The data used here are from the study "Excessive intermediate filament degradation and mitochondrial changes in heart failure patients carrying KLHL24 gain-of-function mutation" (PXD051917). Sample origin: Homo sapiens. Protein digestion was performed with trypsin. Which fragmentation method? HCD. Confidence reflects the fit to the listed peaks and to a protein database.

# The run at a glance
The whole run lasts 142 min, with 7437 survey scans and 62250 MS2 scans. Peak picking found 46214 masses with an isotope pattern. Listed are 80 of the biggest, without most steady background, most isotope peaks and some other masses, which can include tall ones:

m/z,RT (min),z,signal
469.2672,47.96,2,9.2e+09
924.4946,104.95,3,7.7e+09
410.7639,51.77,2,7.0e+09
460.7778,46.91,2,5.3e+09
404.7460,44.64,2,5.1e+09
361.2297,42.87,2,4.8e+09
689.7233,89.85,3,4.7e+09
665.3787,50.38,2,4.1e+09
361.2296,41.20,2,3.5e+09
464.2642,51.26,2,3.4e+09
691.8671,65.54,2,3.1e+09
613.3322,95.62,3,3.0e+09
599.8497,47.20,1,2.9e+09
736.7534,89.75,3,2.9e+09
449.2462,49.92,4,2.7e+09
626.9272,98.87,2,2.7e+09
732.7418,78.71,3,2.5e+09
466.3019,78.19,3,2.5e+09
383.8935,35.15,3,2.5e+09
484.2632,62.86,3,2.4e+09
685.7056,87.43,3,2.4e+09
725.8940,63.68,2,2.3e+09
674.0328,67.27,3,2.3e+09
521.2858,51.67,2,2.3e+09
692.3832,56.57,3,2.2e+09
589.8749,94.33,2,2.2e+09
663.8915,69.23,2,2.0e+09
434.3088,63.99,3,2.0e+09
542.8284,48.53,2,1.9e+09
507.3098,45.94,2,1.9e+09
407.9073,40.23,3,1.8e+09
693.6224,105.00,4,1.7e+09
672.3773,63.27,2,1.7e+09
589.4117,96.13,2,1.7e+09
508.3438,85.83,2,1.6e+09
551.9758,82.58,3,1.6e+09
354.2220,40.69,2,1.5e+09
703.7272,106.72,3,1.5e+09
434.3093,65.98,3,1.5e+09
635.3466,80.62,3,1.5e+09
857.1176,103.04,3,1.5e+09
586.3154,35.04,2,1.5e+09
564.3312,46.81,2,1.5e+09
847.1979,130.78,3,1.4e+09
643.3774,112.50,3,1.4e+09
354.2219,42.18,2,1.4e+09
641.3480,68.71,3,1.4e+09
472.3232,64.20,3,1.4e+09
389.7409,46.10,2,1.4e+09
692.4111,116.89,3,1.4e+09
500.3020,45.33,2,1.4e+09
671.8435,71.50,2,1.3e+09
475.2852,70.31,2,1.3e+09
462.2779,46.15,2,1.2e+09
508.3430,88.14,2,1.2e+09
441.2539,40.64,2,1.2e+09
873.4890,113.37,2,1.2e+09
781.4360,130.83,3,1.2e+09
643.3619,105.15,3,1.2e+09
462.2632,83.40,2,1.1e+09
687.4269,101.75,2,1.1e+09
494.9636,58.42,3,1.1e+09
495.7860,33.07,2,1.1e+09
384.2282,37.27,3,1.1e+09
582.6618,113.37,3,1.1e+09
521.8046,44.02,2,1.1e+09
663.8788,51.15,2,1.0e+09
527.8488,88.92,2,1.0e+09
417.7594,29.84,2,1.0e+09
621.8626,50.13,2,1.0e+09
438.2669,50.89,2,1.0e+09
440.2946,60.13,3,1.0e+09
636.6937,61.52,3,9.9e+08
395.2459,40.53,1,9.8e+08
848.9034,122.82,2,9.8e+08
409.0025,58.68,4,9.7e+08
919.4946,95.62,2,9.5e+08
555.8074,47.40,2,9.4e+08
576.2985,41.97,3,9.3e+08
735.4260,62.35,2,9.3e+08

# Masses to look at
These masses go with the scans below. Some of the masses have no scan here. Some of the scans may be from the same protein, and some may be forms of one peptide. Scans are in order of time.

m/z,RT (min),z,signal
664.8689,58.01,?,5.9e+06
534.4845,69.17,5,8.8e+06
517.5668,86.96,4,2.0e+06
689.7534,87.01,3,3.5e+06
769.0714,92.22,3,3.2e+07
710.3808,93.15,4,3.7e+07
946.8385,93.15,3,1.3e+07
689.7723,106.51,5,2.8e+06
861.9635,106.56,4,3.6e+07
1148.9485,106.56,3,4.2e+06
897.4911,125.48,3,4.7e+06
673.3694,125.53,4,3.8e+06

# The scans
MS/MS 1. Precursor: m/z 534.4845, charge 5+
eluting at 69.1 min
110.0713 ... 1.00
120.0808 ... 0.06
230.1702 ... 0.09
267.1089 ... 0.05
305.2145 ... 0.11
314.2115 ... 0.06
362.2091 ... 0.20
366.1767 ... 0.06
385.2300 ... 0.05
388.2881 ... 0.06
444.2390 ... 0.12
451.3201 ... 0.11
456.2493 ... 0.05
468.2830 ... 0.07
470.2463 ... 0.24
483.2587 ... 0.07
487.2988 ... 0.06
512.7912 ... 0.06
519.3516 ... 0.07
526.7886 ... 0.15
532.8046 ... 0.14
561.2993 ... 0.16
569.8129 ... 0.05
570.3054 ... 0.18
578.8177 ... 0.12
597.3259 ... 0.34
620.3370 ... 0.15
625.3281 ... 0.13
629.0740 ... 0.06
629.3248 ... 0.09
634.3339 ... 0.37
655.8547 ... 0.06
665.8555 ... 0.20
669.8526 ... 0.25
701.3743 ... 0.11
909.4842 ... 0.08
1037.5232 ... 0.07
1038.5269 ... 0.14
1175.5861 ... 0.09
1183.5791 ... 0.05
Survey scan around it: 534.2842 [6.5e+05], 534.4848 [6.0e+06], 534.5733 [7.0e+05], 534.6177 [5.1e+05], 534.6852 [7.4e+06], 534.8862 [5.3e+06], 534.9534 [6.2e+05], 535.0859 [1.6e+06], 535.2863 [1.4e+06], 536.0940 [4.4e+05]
Top hit: [TMTpro]-RFDSELSQAHEEAQREK[TMTpro]
Confidence: very high
Ions assigned:
110.0713 Imm-H
120.0808 Imm-F
267.1089 int HE
305.2145 cleaved tag
362.2091 b3^2
444.2390 y8^3
451.3201 y1
468.2830 y5^2
470.2463 b5^2
526.7886 b6^2
532.8046 y6^2
561.2993 b7-18^2
570.3054 b7^2
597.3259 y7^2
625.3281 b8-18^2
634.3339 b8^2
665.8555 y8^2
669.8526 b9^2
701.3743 y9^2

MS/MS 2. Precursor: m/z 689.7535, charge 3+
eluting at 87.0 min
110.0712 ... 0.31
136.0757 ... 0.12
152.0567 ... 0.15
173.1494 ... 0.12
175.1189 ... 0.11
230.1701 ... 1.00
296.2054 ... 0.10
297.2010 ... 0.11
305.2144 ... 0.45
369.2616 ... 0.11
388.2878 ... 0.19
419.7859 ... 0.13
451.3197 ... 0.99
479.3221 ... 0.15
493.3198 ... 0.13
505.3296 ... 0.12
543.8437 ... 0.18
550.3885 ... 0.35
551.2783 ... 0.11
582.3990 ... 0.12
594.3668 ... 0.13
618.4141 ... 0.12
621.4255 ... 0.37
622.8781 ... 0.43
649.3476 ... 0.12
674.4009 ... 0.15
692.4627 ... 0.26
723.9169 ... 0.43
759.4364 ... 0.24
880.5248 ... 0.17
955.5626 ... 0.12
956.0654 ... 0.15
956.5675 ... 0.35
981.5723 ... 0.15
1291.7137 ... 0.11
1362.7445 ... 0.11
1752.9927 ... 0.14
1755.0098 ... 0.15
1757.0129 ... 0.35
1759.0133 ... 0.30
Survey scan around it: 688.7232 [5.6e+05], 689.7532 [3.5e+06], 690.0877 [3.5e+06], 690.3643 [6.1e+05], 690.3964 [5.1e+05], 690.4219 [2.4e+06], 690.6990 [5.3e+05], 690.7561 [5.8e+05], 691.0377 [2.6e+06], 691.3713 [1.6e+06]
Top hit: [TMTpro]-K[TMTpro]TFTTGMAAVK[TMTpro]
Confidence: very high
Ions assigned:
305.2144 cleaved tag
369.2616 b1^2
419.7859 b2^2
451.3197 y1
493.3198 b3^2
543.8437 b4^2
550.3885 y2
594.3668 b5^2
621.4255 y3
622.8781 b6^2
692.4627 y4
723.9169 b8^2
759.4364 b9^2
880.5248 y6
981.5723 y7

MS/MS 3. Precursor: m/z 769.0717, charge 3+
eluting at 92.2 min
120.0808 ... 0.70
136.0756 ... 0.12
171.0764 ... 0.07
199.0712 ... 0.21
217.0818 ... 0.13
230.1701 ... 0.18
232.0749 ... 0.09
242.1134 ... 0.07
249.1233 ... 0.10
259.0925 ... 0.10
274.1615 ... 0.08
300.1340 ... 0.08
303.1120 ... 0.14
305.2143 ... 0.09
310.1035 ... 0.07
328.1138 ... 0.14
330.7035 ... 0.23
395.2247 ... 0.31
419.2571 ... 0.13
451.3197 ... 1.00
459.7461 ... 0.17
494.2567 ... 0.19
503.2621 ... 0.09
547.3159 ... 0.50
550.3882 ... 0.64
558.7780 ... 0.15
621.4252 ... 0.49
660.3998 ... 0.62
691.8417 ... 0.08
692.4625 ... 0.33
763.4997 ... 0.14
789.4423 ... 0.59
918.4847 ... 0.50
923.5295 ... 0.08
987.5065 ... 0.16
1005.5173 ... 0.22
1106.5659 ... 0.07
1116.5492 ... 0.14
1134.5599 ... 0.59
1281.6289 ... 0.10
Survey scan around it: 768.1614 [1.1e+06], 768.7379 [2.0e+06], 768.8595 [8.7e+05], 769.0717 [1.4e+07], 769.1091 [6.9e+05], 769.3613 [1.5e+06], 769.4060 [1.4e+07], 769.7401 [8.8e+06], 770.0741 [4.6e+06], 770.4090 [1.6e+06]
Top hit: [TMTpro]-NQLEESEFTC[Carbamidomethyl]AAAVK[TMTpro]
Confidence: very high
Ions assigned:
120.0808 Imm-F
199.0712 int ES-18
217.0818 int ES
232.0749 int C[Carbamidomethyl]A
249.1233 int FT
259.0925 int EE
303.1120 int C[Carbamidomethyl]AA
305.2143 cleaved tag
419.2571 b1
451.3197 y1
547.3159 b2
550.3882 y2
621.4252 y3
660.3998 b3
692.4625 y4
763.4997 y5
789.4423 b4
918.4847 b5
923.5295 y6
987.5065 b6-18
1005.5173 b6
1106.5659 a7
1116.5492 b7-18
1134.5599 b7
1281.6289 b8

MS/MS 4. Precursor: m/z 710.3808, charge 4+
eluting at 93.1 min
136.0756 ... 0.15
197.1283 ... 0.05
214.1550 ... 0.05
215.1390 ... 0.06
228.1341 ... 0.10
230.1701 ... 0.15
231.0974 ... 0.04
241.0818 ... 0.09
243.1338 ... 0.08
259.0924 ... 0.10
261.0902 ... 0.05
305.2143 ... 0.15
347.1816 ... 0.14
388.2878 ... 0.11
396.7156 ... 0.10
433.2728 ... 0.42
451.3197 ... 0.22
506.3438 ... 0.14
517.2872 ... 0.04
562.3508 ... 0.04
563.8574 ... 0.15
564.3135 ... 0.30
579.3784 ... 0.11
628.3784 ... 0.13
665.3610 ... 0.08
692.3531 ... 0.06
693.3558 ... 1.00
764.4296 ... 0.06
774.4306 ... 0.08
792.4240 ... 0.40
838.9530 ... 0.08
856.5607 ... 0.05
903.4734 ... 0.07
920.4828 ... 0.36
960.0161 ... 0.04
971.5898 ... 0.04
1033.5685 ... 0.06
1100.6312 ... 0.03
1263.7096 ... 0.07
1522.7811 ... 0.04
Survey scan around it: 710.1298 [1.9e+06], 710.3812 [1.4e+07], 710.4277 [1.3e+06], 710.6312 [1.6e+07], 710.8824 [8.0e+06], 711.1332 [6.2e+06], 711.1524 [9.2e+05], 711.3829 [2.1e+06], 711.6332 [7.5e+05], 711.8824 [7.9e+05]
Top hit: [TMTpro]-QMEVQLEEEYEDK[TMTpro]QK[TMTpro]
Confidence: very high
Ions assigned:
136.0756 Imm-Y
215.1390 int LE-28
228.1341 int VQ
231.0974 int EE-28
241.0818 int EE-18
243.1338 int LE
259.0924 int EE
261.0902 int ME
305.2143 cleaved tag
433.2728 b1
451.3197 y1
506.3438 y3^2
562.3508 y2-17
563.8574 y4^2
564.3135 b2
579.3784 y2
628.3784 y5^2
665.3610 a3
693.3558 b3
764.4296 a4
774.4306 y7^2
792.4240 b4
838.9530 y8^2
903.4734 y9^2
920.4828 b5
960.0161 y10^2
1033.5685 b6

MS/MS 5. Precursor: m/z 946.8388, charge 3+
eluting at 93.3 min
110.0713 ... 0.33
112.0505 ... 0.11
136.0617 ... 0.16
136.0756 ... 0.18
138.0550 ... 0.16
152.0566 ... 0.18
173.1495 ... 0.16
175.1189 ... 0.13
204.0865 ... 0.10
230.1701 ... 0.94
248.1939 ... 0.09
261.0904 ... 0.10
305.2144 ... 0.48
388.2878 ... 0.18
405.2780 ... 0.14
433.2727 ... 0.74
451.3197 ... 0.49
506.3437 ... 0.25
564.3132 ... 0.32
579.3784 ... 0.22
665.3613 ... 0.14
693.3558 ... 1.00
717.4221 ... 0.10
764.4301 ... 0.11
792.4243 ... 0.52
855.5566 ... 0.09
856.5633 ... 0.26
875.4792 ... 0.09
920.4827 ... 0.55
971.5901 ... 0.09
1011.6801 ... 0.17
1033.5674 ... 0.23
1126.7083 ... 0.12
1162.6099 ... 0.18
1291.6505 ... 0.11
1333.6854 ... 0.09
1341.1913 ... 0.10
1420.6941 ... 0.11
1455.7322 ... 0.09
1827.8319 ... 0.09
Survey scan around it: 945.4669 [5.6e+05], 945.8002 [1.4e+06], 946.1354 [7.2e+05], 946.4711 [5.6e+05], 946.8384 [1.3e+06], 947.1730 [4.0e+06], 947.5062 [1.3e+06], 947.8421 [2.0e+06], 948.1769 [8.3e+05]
Same neutral mass as scan 4, in a different charge state and at about the same time. Shared peaks include that scan's b2, b3, b4, b5, b6, y1, y2 and y3^2.
Top hit: [TMTpro]-QMEVQLEEEYEDK[TMTpro]QK[TMTpro]
Confidence: very high
Ions assigned:
136.0756 Imm-Y
261.0904 int ME
305.2144 cleaved tag
405.2780 a1
433.2727 b1
451.3197 y1
506.3437 y3^2
564.3132 b2
579.3784 y2
665.3613 a3
693.3558 b3
764.4301 a4
792.4243 b4
920.4827 b5
1011.6801 y3
1033.5674 b6
1126.7083 y4
1162.6099 b7
1291.6505 b8
1420.6941 b9
1827.8319 b12

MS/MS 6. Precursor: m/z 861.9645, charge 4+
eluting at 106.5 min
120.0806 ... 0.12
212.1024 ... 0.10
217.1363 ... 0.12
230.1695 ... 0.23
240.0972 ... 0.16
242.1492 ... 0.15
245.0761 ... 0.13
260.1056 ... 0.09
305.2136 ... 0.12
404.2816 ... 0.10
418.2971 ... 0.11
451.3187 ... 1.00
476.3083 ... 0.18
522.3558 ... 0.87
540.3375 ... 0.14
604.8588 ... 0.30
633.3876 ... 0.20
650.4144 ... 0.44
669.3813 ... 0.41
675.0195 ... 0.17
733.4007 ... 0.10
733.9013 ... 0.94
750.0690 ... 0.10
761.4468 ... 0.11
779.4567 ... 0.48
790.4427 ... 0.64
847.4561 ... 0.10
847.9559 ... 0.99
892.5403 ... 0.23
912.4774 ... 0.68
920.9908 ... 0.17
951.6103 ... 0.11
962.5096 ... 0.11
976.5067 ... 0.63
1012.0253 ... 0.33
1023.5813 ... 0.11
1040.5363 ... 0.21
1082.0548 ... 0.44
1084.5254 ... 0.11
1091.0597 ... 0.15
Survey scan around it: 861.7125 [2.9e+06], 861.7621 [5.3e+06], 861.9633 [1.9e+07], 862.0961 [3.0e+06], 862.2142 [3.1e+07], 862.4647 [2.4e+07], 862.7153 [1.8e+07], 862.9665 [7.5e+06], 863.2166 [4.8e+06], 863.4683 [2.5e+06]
Top hit: [TMTpro]-VK[TMTpro]DQEEELDEQAGTIQMLEQAK[TMTpro]
Confidence: very high
Ions assigned:
242.1492 int IQ
245.0761 int DE
260.1056 int QM
305.2136 cleaved tag
404.2816 b1
451.3187 y1
476.3083 b3^2
522.3558 y2
540.3375 b4^2
604.8588 b5^2
633.3876 y3-17
650.4144 y3
669.3813 b6^2
733.9013 b7^2
761.4468 y4-18
779.4567 y4
790.4427 b8^2
847.9559 b9^2
892.5403 y5
912.4774 b10^2
951.6103 b3
976.5067 b11^2
1012.0253 b12^2
1023.5813 y6
1040.5363 b13^2
1082.0548 b14-18^2
1091.0597 b14^2

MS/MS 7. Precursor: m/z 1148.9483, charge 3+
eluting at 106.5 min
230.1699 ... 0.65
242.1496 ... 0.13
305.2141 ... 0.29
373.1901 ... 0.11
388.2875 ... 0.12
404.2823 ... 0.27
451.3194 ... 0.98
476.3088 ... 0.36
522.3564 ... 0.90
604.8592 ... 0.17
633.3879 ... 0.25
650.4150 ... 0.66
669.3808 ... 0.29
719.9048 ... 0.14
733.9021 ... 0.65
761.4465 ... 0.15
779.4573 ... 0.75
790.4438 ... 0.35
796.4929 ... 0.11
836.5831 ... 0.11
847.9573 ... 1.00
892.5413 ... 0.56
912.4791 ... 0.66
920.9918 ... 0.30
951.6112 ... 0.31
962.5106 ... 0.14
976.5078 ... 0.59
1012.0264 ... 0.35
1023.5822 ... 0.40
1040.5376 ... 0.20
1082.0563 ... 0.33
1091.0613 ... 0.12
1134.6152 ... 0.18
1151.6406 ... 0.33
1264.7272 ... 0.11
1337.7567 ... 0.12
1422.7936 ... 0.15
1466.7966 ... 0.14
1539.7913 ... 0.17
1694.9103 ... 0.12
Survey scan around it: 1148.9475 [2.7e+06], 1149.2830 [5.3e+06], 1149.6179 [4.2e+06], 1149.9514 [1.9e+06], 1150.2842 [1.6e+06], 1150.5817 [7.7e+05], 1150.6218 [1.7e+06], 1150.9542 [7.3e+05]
Same neutral mass as scan 6, in a different charge state and at about the same time. The peaks in common include scan 6's b13^2, b14^2, y1, y2, y3, y4, y5 and y6.
Top hit: [TMTpro]-VK[TMTpro]DQEEELDEQAGTIQMLEQAK[TMTpro]
Confidence: very high
Ions assigned:
242.1496 int IQ
305.2141 cleaved tag
373.1901 int IQM
404.2823 b1
451.3194 y1
476.3088 b3^2
522.3564 y2
604.8592 b5^2
633.3879 y3-17
650.4150 y3
669.3808 b6^2
733.9021 b7^2
761.4465 y4-18
779.4573 y4
790.4438 b8^2
836.5831 b2
847.9573 b9^2
892.5413 y5
912.4791 b10^2
951.6112 b3
976.5078 b11^2
1012.0264 b12^2
1023.5822 y6
1040.5376 b13^2
1082.0563 b14-18^2
1091.0613 b14^2
1134.6152 y7-17
1151.6406 y7
1264.7272 y8
1337.7567 b6
1422.7936 y10
1466.7966 b7
1694.9103 b9

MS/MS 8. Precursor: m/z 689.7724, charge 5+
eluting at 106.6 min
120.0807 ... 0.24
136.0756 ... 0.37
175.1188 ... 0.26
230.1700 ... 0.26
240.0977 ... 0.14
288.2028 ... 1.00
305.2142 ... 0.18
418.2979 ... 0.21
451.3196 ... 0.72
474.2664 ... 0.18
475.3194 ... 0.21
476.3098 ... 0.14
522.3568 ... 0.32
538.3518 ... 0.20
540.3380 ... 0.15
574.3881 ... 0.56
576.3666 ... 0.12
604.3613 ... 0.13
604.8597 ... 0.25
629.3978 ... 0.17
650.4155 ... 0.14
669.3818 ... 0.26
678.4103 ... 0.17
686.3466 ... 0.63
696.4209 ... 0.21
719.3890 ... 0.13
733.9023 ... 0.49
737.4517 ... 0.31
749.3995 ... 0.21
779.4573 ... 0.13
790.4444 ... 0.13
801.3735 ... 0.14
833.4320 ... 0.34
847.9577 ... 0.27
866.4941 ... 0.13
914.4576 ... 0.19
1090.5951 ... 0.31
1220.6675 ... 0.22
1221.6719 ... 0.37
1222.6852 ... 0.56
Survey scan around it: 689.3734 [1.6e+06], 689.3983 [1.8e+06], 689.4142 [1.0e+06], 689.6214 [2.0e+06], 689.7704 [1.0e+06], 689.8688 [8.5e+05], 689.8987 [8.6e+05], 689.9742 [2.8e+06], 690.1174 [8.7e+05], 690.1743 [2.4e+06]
The same neutral mass as scan 7, at another charge and at about the same time. Recurring here: that scan's b6^2, b7^2, b8^2, b9^2, y1, y2, y3 and y4.
Top hit: [TMTpro]-VK[TMTpro]DQEEELDEQAGTIQMLEQAK[TMTpro]
Confidence: very high
Ions assigned:
305.2142 cleaved tag
451.3196 y1
476.3098 b3^2
522.3568 y2
540.3380 b4^2
604.8597 b5^2
650.4155 y3
669.3818 b6^2
733.9023 b7^2
779.4573 y4
790.4444 b8^2
847.9577 b9^2

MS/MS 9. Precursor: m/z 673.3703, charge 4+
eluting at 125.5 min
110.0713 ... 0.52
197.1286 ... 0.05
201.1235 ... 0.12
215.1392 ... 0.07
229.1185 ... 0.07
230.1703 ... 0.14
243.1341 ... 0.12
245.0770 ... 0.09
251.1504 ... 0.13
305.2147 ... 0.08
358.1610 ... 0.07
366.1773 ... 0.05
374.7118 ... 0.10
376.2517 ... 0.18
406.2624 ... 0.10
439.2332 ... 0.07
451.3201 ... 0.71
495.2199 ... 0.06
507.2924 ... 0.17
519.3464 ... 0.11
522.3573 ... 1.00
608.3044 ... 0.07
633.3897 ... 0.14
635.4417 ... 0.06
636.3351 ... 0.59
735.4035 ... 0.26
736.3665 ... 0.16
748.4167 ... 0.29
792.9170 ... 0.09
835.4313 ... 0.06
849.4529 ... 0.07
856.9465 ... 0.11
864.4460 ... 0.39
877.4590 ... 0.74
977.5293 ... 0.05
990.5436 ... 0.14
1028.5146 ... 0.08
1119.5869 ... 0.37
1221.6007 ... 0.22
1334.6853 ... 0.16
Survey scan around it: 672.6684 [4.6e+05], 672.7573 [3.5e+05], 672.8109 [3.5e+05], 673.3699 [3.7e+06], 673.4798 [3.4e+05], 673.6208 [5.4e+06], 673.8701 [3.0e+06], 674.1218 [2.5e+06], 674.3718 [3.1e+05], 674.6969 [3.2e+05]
Top hit: [TMTpro]-AMEVEIEDLHLQIDDIAK[TMTpro]
Confidence: very high
Ions assigned:
110.0713 Imm-H
201.1235 int EV-28
215.1392 int EI-28
229.1185 int EV
243.1341 int EI
245.0770 int ED
251.1504 int LH
305.2147 cleaved tag
358.1610 int EVE
366.1773 int DLH
376.2517 b1
451.3201 y1
495.2199 int EDLH
507.2924 b2
522.3573 y2
635.4417 y3
636.3351 b3
735.4035 b4
792.9170 b11^2
856.9465 b12^2
864.4460 b5
977.5293 b6
1028.5146 b15^2
1221.6007 b8
1334.6853 b9

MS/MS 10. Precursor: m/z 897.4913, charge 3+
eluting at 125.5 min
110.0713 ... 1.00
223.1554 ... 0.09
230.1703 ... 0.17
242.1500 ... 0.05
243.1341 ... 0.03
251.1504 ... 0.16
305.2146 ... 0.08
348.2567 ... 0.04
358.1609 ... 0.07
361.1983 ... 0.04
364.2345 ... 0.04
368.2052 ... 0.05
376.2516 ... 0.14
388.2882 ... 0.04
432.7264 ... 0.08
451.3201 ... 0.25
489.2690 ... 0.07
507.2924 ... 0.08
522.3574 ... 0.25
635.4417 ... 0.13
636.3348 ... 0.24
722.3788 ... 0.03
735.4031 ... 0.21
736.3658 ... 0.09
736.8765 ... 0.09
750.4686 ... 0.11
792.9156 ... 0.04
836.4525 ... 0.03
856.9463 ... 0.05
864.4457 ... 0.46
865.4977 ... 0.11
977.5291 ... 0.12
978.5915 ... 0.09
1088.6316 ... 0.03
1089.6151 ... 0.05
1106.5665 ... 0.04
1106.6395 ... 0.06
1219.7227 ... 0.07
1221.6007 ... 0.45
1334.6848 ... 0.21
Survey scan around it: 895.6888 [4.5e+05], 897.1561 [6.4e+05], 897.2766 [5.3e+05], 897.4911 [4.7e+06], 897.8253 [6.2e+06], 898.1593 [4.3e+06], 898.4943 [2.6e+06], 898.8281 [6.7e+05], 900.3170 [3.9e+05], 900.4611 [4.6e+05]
The same neutral mass as scan 9, in a different charge state and at about the same time. The peaks in common include that scan's b6, b8, b9, b11^2, b12^2, y1, y2 and y3.
Top hit: [TMTpro]-AMEVEIEDLHLQIDDIAK[TMTpro]
Confidence: very high
Ions assigned:
110.0713 Imm-H
223.1554 int LH-28
242.1500 int LQ
243.1341 int EI
251.1504 int LH
305.2146 cleaved tag
348.2567 a1
358.1609 int EVE
364.2345 int LHL
376.2516 b1
451.3201 y1
507.2924 b2
522.3574 y2
635.4417 y3
636.3348 b3
735.4031 b4
750.4686 y4
792.9156 b11^2
836.4525 a5
856.9463 b12^2
864.4457 b5
865.4977 y5
977.5291 b6
1088.6316 y7-18
1089.6151 y7-17
1106.5665 b7
1106.6395 y7
1219.7227 y8
1221.6007 b8
1334.6848 b9

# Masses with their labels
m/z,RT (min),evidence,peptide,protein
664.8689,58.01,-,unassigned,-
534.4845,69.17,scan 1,[TMTpro]-RFDSELSQAHEEAQREK[TMTpro],MYO18A
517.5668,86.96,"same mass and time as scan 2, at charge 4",[TMTpro]-K[TMTpro]TFTTGMAAVK[TMTpro],MYO18A
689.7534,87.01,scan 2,[TMTpro]-K[TMTpro]TFTTGMAAVK[TMTpro],MYO18A
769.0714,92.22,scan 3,[TMTpro]-NQLEESEFTC[Carbamidomethyl]AAAVK[TMTpro],MYO18A
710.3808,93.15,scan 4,[TMTpro]-QMEVQLEEEYEDK[TMTpro]QK[TMTpro],MYO18A
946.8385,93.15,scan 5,[TMTpro]-QMEVQLEEEYEDK[TMTpro]QK[TMTpro],MYO18A
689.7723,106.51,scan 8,[TMTpro]-VK[TMTpro]DQEEELDEQAGTIQMLEQAK[TMTpro],MYO18A
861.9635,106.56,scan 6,[TMTpro]-VK[TMTpro]DQEEELDEQAGTIQMLEQAK[TMTpro],MYO18A
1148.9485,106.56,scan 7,[TMTpro]-VK[TMTpro]DQEEELDEQAGTIQMLEQAK[TMTpro],MYO18A
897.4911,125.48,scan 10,[TMTpro]-AMEVEIEDLHLQIDDIAK[TMTpro],MYO18A
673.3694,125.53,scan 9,[TMTpro]-AMEVEIEDLHLQIDDIAK[TMTpro],MYO18A

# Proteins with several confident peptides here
- Scans 1, 2, 3, 4, 5, 6, 7, 8, 9 and 10: 6 peptides of Unconventional myosin-XVIIIa (MYO18A, Q92614). These scans cover residues 1007-1017, 1462-1478, 1551-1572, 1610-1624, 1690-1704 and 1708-1725 of its 2054 residues.